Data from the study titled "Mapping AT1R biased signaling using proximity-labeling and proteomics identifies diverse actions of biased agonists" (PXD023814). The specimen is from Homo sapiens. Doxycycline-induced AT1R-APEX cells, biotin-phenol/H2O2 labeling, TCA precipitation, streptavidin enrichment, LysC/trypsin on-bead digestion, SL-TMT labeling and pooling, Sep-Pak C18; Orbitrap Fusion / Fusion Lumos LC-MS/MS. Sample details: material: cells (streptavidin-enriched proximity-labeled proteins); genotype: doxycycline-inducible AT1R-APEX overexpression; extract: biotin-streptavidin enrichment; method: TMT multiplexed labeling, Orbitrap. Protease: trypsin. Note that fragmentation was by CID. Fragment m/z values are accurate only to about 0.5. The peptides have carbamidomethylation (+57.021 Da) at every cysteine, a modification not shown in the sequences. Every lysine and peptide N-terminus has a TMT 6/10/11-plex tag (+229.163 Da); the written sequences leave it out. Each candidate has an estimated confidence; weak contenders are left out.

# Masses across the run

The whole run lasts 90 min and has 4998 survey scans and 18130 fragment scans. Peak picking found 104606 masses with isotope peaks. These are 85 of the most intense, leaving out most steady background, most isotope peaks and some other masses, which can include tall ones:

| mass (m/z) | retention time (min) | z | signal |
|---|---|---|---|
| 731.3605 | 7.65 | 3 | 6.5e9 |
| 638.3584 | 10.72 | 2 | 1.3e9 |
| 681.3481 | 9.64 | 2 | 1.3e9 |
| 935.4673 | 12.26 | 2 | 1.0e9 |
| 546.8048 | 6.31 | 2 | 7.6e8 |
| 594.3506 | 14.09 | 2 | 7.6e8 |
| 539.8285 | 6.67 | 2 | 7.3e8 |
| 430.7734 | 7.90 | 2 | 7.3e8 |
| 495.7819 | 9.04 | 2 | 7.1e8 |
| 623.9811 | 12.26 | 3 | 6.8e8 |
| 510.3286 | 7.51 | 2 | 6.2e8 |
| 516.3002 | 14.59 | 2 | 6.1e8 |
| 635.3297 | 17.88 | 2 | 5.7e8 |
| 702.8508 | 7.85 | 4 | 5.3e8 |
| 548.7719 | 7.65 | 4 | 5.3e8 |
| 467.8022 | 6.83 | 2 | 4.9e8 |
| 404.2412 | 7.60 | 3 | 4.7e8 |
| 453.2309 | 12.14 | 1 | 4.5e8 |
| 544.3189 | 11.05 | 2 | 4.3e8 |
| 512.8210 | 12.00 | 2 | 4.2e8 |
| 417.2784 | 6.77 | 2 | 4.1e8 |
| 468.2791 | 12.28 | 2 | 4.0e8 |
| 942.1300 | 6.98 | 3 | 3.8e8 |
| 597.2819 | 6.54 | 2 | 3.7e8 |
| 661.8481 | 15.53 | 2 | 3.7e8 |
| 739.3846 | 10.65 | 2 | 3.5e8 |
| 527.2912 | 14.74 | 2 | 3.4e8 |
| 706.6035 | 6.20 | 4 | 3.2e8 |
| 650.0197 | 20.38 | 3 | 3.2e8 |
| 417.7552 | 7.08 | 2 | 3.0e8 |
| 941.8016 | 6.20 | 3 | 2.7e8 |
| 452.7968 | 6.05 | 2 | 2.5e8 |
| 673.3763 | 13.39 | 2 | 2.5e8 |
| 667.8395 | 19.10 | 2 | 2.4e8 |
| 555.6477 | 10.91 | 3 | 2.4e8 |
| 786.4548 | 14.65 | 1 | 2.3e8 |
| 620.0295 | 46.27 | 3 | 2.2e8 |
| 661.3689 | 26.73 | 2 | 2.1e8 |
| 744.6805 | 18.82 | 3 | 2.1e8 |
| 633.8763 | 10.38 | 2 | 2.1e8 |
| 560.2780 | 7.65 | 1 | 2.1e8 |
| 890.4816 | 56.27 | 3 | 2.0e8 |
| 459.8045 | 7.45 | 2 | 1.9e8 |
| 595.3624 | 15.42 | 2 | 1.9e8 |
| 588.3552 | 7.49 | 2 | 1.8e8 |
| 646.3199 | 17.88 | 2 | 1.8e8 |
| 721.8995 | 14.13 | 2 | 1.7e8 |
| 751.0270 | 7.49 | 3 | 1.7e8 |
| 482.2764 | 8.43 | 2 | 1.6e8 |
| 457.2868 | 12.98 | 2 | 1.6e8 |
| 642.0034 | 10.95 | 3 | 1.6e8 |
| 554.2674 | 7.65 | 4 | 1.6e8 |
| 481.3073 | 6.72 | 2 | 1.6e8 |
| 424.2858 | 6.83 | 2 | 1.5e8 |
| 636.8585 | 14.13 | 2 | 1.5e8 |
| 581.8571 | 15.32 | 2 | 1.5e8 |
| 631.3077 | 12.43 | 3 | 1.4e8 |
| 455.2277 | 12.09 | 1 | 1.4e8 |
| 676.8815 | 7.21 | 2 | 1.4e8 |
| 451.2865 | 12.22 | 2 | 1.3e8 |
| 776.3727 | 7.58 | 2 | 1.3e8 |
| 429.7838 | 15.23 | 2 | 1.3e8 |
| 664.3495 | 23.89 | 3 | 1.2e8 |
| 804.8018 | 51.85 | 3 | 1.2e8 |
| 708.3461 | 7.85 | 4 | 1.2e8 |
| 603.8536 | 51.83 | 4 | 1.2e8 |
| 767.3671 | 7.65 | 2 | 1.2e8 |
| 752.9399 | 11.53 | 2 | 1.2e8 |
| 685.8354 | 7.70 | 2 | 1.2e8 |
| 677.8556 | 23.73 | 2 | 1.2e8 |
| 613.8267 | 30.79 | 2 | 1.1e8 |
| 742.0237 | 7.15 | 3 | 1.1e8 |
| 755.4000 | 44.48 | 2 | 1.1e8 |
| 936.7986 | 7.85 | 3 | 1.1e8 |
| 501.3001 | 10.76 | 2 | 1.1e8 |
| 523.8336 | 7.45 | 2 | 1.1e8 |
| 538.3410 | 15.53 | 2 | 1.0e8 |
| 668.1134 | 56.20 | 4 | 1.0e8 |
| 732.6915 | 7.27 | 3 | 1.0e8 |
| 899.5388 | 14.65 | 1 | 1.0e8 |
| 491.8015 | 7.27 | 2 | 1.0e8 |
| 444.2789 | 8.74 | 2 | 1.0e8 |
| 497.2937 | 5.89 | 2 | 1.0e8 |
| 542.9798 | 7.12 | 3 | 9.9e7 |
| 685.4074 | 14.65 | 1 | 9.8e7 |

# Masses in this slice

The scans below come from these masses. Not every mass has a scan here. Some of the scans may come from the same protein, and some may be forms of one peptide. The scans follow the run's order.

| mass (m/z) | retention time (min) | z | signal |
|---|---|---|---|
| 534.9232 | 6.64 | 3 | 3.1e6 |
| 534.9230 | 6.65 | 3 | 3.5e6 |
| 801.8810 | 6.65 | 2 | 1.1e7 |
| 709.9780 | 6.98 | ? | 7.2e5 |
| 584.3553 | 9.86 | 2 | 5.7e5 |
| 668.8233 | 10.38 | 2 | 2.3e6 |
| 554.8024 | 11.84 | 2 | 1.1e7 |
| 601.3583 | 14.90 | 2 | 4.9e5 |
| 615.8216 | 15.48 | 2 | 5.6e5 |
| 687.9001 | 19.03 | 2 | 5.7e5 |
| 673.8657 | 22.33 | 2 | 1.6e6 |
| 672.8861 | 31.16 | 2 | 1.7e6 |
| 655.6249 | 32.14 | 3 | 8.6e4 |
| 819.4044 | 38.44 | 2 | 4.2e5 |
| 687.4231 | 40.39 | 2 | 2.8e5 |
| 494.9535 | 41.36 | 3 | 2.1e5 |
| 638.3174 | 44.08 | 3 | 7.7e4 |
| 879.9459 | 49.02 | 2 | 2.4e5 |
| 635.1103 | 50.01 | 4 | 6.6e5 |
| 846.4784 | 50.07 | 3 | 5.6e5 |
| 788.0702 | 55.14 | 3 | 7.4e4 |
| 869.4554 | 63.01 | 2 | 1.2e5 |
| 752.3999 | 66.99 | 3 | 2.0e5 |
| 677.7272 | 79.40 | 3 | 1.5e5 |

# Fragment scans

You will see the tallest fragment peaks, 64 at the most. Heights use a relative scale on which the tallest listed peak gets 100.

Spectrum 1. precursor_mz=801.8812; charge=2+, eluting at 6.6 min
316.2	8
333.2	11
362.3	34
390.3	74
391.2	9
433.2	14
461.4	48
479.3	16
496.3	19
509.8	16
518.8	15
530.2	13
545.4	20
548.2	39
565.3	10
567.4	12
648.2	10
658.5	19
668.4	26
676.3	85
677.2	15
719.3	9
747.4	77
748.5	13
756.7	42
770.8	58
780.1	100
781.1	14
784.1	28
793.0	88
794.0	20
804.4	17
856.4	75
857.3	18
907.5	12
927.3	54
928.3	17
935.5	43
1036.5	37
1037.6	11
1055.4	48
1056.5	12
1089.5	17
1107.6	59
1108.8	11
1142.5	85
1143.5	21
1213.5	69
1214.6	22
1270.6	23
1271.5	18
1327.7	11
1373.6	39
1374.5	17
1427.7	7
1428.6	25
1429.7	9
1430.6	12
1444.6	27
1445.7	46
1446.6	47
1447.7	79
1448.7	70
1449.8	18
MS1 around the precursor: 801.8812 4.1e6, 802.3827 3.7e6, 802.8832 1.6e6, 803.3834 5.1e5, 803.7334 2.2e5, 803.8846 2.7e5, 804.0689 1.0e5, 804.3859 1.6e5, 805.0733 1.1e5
Assignments: 333.2 [y3], 496.3 [y4], 567.4 [y5], 668.4 [y6], 856.4 [y8], 927.3 [y9], 1055.4 [y10], 1142.5 [y11], 1213.5 [y12], 390.3 [b1], 461.4 [b2], 548.2 [b3], 676.3 [b4], 747.4 [b5], 804.4 [b6], 935.5 [b7], 1036.5 [b8], 1107.6 [b9], 1270.6 [b10], 1327.7 [b11], 1428.6 [b12], 316.2 [y3-NH3], 479.3 [y4-NH3], 530.2 [b3-H2O], 658.5 [b4-H2O], 1089.5 [b9-H2O], 362.3 [a1], 433.2 [a2], 648.2 [a4], 719.3 [a5], 907.5 [a7], 793.0 [prec-H2O++], 391.2 [b1 13C], 677.2 [b4 13C], 748.5 [b5 13C], 857.3 [y8 13C], 928.3 [y9 13C], 1037.6 [b8 13C], 1056.5 [y10 13C], 1143.5 [y11 13C], 1214.6 [y12 13C], 1271.5 [b10 13C], 1429.7 [b12 13C]
Peptide candidates:
* CASQAGMTAYGTR [0.99]
Source protein: Calponin-3 (CNN3, Q15417)

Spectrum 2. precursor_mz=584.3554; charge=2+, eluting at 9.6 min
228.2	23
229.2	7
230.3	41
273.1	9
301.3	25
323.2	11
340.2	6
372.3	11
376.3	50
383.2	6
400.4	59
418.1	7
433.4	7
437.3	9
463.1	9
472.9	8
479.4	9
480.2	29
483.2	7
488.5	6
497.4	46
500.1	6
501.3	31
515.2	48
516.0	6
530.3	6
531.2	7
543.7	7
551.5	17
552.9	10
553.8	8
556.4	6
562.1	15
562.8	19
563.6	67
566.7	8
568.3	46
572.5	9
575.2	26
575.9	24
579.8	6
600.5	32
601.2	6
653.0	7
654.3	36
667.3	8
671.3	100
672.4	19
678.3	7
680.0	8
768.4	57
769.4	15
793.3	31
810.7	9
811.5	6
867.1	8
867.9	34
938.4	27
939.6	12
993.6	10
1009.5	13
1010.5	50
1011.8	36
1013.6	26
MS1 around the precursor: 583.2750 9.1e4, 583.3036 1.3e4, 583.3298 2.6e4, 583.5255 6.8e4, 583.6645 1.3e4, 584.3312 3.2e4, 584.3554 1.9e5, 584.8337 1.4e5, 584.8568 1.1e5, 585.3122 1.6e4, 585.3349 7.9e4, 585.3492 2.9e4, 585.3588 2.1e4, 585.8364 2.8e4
Assignments: 400.4 [y4], 501.3 [y5], 600.5 [y6], 867.9 [y9], 301.3 [b1], 372.3 [b2], 568.3 [b4], 768.4 [b6], 993.6 [b9], 383.2 [y4-NH3], 769.4 [b6 13C]
Peptide candidates:
* AAPVVTAPGR [0.95]
Source protein: Large ribosomal subunit protein bL9m (MRPL9, Q9BYD2)

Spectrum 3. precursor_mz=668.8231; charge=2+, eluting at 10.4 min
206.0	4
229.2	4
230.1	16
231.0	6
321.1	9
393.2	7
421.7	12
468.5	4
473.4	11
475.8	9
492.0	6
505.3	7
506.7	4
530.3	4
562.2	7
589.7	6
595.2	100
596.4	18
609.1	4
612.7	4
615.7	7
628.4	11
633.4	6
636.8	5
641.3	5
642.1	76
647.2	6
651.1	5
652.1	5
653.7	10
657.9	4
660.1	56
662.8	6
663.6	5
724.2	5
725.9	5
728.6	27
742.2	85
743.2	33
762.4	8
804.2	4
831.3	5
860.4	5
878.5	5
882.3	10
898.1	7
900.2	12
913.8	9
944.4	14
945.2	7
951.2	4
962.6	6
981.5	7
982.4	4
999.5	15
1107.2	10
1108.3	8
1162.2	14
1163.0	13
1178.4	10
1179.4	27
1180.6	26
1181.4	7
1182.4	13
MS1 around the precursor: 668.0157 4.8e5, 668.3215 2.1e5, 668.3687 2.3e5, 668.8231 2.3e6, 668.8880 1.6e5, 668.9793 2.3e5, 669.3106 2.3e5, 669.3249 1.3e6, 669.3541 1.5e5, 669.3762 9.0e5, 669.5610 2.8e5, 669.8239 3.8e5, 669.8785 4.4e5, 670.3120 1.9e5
Assignments: 742.2 [y6], 944.4 [y8], 393.2 [b1], 595.2 [b3], 900.2 [b6], 999.5 [b7], 1162.2 [b8], 321.1 [y2-NH3], 724.2 [y6-H2O], 882.3 [b6-H2O], 660.1 [prec-H2O++], 596.4 [b3 13C], 743.2 [y6 13C]
Peptide candidates:
* YSDMSSVYR [0.99]
Source protein: BMP-2-inducible protein kinase (BMP2K, Q9NSY1)

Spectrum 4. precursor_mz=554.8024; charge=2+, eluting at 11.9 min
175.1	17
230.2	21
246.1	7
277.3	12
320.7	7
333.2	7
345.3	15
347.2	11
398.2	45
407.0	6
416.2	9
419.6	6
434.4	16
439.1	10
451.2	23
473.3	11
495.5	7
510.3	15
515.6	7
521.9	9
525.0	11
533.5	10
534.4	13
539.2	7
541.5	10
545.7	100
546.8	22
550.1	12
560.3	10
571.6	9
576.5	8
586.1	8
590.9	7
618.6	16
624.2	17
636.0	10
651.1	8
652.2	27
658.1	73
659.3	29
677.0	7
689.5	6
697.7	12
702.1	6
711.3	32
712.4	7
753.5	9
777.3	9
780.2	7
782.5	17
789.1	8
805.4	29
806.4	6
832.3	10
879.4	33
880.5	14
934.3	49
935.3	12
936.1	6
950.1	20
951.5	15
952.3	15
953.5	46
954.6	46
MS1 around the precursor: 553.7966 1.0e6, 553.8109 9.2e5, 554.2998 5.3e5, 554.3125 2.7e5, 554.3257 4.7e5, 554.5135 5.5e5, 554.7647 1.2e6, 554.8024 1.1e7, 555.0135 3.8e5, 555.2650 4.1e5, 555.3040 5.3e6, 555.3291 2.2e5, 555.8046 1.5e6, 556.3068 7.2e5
Assignments: -
Peptide candidates: no peptide assigned

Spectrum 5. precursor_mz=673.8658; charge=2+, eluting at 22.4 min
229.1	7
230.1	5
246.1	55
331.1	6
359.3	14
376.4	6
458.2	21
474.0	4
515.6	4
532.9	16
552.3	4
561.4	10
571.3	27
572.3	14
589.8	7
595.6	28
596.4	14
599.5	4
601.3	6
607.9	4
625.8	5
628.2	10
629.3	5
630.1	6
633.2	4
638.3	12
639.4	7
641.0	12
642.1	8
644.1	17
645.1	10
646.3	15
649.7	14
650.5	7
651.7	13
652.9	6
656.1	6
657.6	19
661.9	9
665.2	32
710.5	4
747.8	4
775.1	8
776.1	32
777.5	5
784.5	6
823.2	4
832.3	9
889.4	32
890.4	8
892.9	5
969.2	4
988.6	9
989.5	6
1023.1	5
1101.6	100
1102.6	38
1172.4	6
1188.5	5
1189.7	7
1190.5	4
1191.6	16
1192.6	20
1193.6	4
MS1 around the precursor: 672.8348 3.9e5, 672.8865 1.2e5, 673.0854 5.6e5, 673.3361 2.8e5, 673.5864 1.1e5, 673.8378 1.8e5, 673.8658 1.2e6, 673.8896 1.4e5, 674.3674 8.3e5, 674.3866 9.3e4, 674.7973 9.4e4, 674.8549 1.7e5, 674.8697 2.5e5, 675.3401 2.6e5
Assignments: 246.1 [y2], 776.1 [y8], 889.4 [y9], 988.6 [y10], 359.3 [b1], 571.3 [b3], 628.2 [b4], 832.3 [b6], 1101.6 [b9], 1172.4 [b10], 229.1 [y2-NH3], 331.1 [a1], 458.2 [y4 or b2], 665.2 [prec-H2O++], 629.3 [b4 13C], 890.4 [y9 13C], 989.5 [y10 13C], 1102.6 [b9 13C]
Peptide candidates:
* EVLGFGGPDAR [0.99]
Source protein: 1-phosphatidylinositol 4,5-bisphosphate phosphodiesterase beta-3 (PLCB3, Q01970)

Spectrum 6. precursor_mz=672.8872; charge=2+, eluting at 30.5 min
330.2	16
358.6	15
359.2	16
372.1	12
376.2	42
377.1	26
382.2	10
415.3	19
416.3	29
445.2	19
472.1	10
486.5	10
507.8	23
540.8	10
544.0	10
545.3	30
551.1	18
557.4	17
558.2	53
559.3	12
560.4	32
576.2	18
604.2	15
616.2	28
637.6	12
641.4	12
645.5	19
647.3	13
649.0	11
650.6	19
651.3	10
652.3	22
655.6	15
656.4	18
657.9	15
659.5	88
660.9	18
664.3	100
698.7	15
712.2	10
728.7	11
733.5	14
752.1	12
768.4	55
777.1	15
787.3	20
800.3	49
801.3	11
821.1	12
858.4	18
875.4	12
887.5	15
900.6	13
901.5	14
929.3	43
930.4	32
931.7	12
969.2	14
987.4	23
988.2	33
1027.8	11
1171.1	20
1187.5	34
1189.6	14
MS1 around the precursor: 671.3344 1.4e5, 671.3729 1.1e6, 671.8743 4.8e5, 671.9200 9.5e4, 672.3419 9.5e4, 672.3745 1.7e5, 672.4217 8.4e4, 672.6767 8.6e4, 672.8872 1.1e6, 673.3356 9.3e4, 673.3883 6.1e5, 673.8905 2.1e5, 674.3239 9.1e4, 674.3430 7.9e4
Assignments: 416.3 [y3], 545.3 [y4], 787.3 [y6], 987.4 [y8], 445.2 [b2], 558.2 [b3], 800.3 [b5], 929.3 [b6], 330.2 [a1], 559.3 [b3 13C], 801.3 [b5 13C], 930.4 [b6 13C]
Peptide candidates:
* QSLIEELQR [0.99]
Source protein: Centrosomal protein of 290 kDa (CEP290, O15078)

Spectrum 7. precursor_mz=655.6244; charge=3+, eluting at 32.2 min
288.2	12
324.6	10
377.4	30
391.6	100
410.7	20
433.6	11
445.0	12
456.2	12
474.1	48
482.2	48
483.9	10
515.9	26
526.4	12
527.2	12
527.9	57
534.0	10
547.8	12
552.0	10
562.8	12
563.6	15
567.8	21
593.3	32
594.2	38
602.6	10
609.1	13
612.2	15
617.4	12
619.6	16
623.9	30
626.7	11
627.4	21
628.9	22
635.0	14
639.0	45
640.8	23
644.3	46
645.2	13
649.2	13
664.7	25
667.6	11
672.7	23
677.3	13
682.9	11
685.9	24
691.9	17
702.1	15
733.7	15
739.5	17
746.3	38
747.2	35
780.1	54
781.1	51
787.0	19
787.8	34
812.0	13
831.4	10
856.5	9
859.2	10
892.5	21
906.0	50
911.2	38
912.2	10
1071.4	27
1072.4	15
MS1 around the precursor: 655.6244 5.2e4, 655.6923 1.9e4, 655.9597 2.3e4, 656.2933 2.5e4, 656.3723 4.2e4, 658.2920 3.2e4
Assignments: 594.2 [y5], 780.1 [y6], 911.2 [y7], 1071.4 [y8], 746.3 [y12++], 474.1 [b2], 644.3 [b4], 391.6 [b5++], 527.9 [b7++], 593.3 [b8++], 787.8 [b11++], 677.3 [b9-H2O++], 456.2 [y7++ or b2-H2O], 645.2 [b4 13C], 912.2 [y7 13C], 1072.4 [y8 13C]
Peptide candidates:
* EDLGHLCMWSDGCR [0.99]
Source protein: Plexin-D1 (PLXND1, Q9Y4D7)

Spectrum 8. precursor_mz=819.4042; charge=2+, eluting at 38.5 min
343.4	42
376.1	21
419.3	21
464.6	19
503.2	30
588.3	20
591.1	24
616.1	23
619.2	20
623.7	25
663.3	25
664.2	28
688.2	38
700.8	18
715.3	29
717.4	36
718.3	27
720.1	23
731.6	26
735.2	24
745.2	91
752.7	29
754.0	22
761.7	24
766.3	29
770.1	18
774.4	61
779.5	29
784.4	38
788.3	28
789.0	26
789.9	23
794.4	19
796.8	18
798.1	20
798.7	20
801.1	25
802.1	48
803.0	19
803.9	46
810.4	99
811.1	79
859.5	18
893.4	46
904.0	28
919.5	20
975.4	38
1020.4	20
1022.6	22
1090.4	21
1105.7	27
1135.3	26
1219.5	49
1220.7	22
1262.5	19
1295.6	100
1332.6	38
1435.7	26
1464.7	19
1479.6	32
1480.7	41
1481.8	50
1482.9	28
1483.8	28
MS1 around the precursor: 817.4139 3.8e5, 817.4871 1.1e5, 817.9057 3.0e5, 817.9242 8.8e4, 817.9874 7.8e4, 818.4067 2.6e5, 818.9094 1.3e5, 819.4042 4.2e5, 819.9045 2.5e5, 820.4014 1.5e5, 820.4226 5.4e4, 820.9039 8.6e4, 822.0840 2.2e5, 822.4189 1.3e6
Assignments: 419.3 [y3], 619.2 [y5], 779.5 [y6], 893.4 [y7], 1022.6 [y8], 1135.3 [y9], 1295.6 [y10], 343.4 [b1], 503.2 [b2], 745.2 [b4], 859.5 [b5], 1090.4 [b7], 1219.5 [b8], 1332.6 [b9], 588.3 [a3], 810.4 [prec-H2O++], 1220.7 [b8 13C]
Peptide candidates:
* ICLENCAEIMR [0.99]
Source protein: Kelch-like protein 15 (KLHL15, Q96M94)

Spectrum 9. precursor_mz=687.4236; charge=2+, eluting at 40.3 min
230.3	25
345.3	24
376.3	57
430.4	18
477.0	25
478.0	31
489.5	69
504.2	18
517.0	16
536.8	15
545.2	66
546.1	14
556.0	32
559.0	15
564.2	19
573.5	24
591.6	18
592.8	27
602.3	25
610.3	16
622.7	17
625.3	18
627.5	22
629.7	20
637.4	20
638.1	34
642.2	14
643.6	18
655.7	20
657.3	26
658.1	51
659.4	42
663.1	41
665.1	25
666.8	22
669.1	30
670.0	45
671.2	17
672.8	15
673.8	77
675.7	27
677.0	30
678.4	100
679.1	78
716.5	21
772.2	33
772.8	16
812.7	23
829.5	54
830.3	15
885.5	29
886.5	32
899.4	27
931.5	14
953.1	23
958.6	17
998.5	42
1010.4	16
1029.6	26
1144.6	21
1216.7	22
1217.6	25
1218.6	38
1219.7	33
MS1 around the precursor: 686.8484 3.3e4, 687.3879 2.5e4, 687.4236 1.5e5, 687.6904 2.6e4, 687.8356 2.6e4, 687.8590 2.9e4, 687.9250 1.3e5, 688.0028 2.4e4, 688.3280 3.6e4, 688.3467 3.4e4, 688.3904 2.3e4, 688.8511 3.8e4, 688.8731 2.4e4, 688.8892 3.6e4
Assignments: 376.3 [y1], 489.5 [y2], 602.3 [y3], 716.5 [y4], 829.5 [y5], 958.6 [y6], 1029.6 [y7], 345.3 [b1], 545.2 [b3], 658.1 [b4], 772.2 [b5], 885.5 [b6], 998.5 [b7], 517.0 [a3], 678.4 [prec-H2O++], 546.1 [b3 13C], 830.3 [y5 13C]
Peptide candidates:
* DAELNILK [0.99]
Source protein: Very large A-kinase anchor protein (CRYBG3, Q68DQ2)

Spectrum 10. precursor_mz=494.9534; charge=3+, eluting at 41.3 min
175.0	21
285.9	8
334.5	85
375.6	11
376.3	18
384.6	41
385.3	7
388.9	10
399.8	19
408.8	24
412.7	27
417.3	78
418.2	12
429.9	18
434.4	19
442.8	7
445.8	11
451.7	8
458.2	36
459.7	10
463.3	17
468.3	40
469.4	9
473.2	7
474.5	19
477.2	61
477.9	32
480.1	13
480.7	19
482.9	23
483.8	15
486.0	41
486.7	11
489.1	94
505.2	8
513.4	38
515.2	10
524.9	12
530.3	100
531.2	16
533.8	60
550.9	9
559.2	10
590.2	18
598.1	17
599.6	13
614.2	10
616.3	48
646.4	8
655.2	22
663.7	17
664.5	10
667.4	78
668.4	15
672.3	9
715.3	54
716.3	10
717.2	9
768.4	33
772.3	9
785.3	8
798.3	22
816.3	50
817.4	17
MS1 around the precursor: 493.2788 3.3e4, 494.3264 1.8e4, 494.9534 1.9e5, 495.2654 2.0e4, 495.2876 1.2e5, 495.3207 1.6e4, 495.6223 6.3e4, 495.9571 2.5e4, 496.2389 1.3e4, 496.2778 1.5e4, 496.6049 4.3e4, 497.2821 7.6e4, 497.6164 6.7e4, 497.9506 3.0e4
Assignments: 175.0 [y1], 417.3 [y3], 530.3 [y4], 667.4 [y5], 334.5 [y5++], 768.4 [y6], 384.6 [y6++], 434.4 [y7++], 513.4 [y9++], 458.2 [b2], 515.2 [b3], 616.3 [b4], 715.3 [b5], 816.3 [b6], 408.8 [b6++], 477.2 [b7++], 533.8 [b8++], 590.2 [b9++], 655.2 [b10++], 524.9 [b8-H2O++], 489.1 [prec-H2O+++], 418.2 [y3 13C], 531.2 [y4 13C], 668.4 [y5 13C], 716.3 [b5 13C], 817.4 [b6 13C]
Peptide candidates:
* IDGTVTHLLER [0.99]
Source protein: DNA excision repair protein ERCC-6-like (ERCC6L, Q2NKX8)

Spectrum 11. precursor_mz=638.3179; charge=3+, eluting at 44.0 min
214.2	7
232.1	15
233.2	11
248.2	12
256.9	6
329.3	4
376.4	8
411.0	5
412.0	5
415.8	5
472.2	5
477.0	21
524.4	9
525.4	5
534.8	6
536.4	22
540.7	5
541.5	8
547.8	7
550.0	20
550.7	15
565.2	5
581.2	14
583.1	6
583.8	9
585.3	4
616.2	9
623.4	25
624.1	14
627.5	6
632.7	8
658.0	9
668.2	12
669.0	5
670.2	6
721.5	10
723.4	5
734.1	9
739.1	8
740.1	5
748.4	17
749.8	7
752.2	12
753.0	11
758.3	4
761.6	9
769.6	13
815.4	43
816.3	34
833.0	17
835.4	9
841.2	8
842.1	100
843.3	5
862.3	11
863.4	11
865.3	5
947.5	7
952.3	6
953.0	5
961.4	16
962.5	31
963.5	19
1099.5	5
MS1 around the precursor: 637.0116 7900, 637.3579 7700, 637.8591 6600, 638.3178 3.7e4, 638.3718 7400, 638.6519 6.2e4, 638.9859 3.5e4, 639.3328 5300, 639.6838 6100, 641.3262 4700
Assignments: 232.1 [y2], 581.2 [y5], 668.2 [y6], 815.4 [y7], 952.3 [y8], 477.0 [y8++], 721.5 [y12++], 524.4 [y13+++], 472.2 [b2], 862.3 [b5], 961.4 [b6], 550.0 [b7++], 623.4 [b8++], 540.7 [b7-H2O++], 748.4 [b4 or b10++], 669.0 [y6 13C]
Peptide candidates:
* IEFENVHFSYADGR [0.99]
Source protein: ATP-binding cassette sub-family B member 6 (ABCB6, Q9NP58)

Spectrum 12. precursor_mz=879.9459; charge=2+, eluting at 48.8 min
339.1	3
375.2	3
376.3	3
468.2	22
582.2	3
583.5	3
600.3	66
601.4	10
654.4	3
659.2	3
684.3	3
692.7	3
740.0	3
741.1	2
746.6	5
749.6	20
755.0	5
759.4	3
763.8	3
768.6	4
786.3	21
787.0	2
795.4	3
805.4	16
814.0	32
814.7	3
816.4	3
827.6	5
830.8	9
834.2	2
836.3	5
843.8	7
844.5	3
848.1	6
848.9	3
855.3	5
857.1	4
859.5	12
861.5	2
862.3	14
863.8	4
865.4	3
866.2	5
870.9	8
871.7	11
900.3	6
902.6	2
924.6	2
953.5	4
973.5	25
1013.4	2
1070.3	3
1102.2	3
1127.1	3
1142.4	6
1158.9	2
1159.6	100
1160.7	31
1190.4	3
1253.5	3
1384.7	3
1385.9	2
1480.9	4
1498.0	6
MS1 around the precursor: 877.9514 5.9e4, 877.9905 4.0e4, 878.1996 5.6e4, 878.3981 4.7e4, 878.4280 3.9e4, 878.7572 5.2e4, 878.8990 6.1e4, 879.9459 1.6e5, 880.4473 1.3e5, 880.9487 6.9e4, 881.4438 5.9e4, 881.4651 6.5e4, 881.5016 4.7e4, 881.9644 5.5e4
Assignments: 375.2 [y3], 600.3 [y5], 786.3 [y6], 1013.4 [y8], 746.6 [b5], 859.5 [b6], 973.5 [b7], 1159.6 [b8], 1384.7 [b10], 1498.0 [b11], 582.2 [y5-H2O], 1480.9 [b11-NH3], 870.9 [prec-H2O++], 601.4 [y5 13C], 1160.7 [b8 13C]
Peptide candidates:
* VNESSLNWPQLEN [0.99]
Source protein: Calponin-3 (CNN3, Q15417)

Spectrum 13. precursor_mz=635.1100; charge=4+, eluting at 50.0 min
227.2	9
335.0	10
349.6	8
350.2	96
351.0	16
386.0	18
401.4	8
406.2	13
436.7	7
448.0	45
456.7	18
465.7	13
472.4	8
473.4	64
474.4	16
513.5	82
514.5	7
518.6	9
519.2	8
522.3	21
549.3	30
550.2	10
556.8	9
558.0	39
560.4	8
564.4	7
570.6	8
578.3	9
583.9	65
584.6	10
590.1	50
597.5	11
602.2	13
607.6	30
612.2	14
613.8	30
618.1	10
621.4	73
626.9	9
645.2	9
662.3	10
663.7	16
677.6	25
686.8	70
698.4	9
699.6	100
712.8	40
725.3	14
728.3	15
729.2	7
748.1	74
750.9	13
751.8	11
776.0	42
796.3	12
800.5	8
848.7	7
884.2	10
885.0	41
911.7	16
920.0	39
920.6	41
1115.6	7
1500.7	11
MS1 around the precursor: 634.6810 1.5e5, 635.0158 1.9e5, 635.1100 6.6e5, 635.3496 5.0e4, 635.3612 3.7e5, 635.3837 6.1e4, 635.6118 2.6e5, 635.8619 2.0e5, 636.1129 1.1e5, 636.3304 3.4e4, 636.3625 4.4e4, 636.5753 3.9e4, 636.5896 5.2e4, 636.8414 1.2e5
Assignments: 473.4 [y2], 602.2 [y3], 699.6 [y4], 350.2 [y4++], 386.0 [y5++], 519.2 [y8++], 583.9 [y9++], 712.8 [y11++], 748.1 [y12++], 728.3 [b6], 558.0 [b10++], 686.8 [b12++], 1500.7 [b13], 750.9 [b13++], 885.0 [b16++], 920.0 [b17++], 677.6 [b12-H2O++], 474.4 [y2 13C], 729.2 [b6 13C]
Peptide candidates:
* AIAAATTTLAQEEPVAAPEPK [0.99]
Source protein: Serine/arginine repetitive matrix protein 1 (SRRM1, Q8IYB3)

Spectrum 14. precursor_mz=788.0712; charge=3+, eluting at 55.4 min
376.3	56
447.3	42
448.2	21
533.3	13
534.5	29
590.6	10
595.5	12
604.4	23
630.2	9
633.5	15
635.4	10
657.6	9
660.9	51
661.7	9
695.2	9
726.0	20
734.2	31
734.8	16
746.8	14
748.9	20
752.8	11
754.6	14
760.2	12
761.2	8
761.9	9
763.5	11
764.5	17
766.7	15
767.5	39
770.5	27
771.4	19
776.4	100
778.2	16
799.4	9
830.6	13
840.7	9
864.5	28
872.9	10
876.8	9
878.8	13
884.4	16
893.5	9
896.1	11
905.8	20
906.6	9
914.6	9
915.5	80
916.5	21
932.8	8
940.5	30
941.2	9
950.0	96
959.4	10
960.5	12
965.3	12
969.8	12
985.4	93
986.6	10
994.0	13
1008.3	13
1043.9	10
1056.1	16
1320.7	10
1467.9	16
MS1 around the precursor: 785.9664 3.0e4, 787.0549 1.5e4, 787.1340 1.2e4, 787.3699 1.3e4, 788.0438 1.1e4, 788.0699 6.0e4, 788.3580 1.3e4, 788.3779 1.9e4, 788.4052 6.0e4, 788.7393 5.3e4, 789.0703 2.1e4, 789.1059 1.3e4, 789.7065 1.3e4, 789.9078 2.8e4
Assignments: 376.3 [y1], 447.3 [y2], 534.5 [y3], 764.5 [y5], 893.5 [b6], 604.4 [b9++], 1320.7 [b10], 660.9 [b10++], 1467.9 [b11], 734.2 [b11++], 864.5 [b13++], 595.5 [b9-H2O++], 985.4 [b16-H2O++], 994.0 [b16++ or y16-H2O++]
Peptide candidates:
* QAYADDNSLLFMETSAK [0.99]
Source protein: Ras-related protein Rab-5C (RAB5C, P51148) (or a close relative)

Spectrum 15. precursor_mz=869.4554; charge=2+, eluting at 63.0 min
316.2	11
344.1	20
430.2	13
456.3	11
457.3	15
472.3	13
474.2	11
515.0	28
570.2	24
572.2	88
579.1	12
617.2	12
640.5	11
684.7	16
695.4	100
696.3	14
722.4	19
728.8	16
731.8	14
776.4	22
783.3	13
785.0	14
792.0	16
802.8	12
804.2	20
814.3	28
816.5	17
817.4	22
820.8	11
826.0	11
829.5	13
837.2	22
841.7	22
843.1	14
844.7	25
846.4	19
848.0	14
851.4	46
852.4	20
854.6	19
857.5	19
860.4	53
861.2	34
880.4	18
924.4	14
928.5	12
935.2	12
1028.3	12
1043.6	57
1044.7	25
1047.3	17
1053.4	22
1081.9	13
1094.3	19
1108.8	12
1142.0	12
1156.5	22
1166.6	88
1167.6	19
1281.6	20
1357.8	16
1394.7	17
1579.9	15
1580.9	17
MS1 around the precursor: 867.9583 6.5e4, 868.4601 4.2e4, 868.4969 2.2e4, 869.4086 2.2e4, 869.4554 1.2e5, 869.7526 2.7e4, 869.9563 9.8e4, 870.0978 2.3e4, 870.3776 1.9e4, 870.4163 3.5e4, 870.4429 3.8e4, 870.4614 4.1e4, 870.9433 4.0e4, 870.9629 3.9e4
Assignments: 695.4 [y5], 924.4 [y7], 1053.4 [y8], 1166.6 [y9], 1281.6 [y10], 1394.7 [y11], 344.1 [b1], 457.3 [b2], 572.2 [b3], 814.3 [b5], 928.5 [b6], 1043.6 [b7], 1156.5 [b8], 316.2 [a1], 860.4 [prec-H2O++], 696.3 [y5 13C], 1044.7 [b7 13C], 1167.6 [y9 13C]
Peptide candidates:
* NLDLENDILYMR [0.99]
Source protein: Centrosomal protein of 290 kDa (CEP290, O15078)

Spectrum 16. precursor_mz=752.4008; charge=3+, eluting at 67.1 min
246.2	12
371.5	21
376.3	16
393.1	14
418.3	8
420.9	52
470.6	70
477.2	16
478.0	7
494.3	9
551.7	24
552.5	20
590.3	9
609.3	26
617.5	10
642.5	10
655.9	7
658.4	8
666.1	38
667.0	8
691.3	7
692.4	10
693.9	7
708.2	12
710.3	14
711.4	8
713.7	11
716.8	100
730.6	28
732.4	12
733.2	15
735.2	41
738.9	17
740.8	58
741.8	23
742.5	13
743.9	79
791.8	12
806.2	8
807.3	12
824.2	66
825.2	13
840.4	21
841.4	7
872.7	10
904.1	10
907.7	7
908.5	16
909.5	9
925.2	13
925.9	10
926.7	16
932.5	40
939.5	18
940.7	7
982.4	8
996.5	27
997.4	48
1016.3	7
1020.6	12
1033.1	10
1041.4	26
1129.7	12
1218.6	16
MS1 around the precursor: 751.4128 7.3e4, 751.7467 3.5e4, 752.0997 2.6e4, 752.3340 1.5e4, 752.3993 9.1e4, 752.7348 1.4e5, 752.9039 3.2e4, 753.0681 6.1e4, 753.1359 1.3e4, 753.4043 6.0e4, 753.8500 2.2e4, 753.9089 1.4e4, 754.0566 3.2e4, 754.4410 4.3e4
Assignments: 246.2 [y2], 393.1 [y3], 494.3 [y4], 710.3 [y6], 824.2 [y7], 925.2 [y8], 708.2 [y12++], 840.4 [b7], 420.9 [b7++], 939.5 [b8], 551.7 [b9++], 666.1 [b11++], 716.8 [b12++], 932.5 [b16++], 1041.4 [b18++], 477.2 [y4-NH3], 806.2 [y7-H2O], 807.3 [y7-NH3], 996.5 [b17-H2O++], 609.3 [y5 or b10++], 711.4 [y6 13C], 825.2 [y7 13C], 841.4 [b7 13C], 940.7 [b8 13C]
Peptide candidates:
* GAQAAIVVYDITNTDTFAR [0.99]
Source protein: Ras-related protein Rab-5C (RAB5C, P51148)

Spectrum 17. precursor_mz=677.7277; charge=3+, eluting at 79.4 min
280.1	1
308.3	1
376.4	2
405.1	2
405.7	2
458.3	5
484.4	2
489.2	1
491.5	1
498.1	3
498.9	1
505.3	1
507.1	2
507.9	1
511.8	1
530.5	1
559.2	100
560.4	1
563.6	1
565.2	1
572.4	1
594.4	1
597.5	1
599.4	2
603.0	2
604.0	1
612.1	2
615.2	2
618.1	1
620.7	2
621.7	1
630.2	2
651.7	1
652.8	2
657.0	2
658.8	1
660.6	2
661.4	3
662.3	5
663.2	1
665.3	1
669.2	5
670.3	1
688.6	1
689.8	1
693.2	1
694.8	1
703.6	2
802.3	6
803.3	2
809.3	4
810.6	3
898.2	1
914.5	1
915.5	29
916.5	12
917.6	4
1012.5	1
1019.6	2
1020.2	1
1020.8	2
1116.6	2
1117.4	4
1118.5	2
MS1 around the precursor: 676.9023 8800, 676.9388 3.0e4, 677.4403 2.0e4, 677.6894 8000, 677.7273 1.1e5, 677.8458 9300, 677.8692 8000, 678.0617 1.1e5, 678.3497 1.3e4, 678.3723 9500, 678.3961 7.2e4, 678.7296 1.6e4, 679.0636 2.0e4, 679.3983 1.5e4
Assignments: 809.3 [y7], 1019.6 [y9], 1116.6 [y10], 802.3 [b5], 915.5 [b6], 458.3 [b6++], 660.6 [b10++], 559.2 [b3 or y10++], 803.3 [b5 13C], 916.5 [b6 13C]
Peptide candidates:
* ETVENLPPLPLDPVLR [0.99]
Source protein: Solute carrier family 38 member 10 (SLC38A10, Q9HBR0)

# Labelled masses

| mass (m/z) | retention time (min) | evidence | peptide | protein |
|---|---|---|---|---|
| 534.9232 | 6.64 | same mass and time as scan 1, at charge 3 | CASQAGMTAYGTR | CNN3 |
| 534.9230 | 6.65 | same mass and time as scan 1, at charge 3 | CASQAGMTAYGTR | CNN3 |
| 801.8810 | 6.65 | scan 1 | CASQAGMTAYGTR | CNN3 |
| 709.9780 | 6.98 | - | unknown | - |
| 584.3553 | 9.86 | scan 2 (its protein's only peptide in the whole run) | AAPVVTAPGR | MRPL9 (rests on one peptide) |
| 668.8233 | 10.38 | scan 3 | YSDMSSVYR | BMP2K |
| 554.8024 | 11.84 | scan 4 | unknown | - |
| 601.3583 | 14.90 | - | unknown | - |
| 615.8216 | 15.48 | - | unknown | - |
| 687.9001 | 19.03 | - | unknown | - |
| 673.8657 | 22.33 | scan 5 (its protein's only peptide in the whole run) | EVLGFGGPDAR | PLCB3 (rests on one peptide) |
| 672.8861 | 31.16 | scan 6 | QSLIEELQR | CEP290 |
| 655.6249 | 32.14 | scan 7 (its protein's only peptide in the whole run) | EDLGHLCMWSDGCR | PLXND1 (rests on one peptide) |
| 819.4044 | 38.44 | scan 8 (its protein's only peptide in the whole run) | ICLENCAEIMR | KLHL15 (rests on one peptide) |
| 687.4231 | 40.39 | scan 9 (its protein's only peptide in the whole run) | DAELNILK | CRYBG3 (rests on one peptide) |
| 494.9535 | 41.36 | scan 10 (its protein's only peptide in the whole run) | IDGTVTHLLER | ERCC6L (rests on one peptide) |
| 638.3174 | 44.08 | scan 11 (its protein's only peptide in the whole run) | IEFENVHFSYADGR | ABCB6 (rests on one peptide) |
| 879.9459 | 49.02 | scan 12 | VNESSLNWPQLEN | CNN3 |
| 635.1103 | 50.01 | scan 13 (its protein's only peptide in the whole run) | AIAAATTTLAQEEPVAAPEPK | SRRM1 (rests on one peptide) |
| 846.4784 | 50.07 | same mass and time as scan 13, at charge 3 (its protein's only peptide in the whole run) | AIAAATTTLAQEEPVAAPEPK | SRRM1 (rests on one peptide) |
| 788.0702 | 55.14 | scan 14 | QAYADDNSLLFMETSAK | RAB5C (or a close relative) |
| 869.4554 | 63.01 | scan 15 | NLDLENDILYMR | CEP290 |
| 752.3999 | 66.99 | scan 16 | GAQAAIVVYDITNTDTFAR | RAB5C |
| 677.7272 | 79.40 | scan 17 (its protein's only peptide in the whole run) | ETVENLPPLPLDPVLR | SLC38A10 (rests on one peptide) |

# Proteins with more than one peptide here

- Scans 1 and 12: 2 peptides of Calponin-3 (CNN3, Q15417). These scans cover residues 73-85 and 173-185 of its 329 residues.
- Scans 6 and 15: 2 peptides of Centrosomal protein of 290 kDa (CEP290, O15078). These scans cover residues 1871-1879 and 1993-2004 of its 2479 residues.
- Scans 14 and 16: 2 peptides of Ras-related protein Rab-5C (RAB5C, P51148). These scans cover residues 93-111 and 150-166 of its 216 residues. 1 of the peptides could also come from a close relative.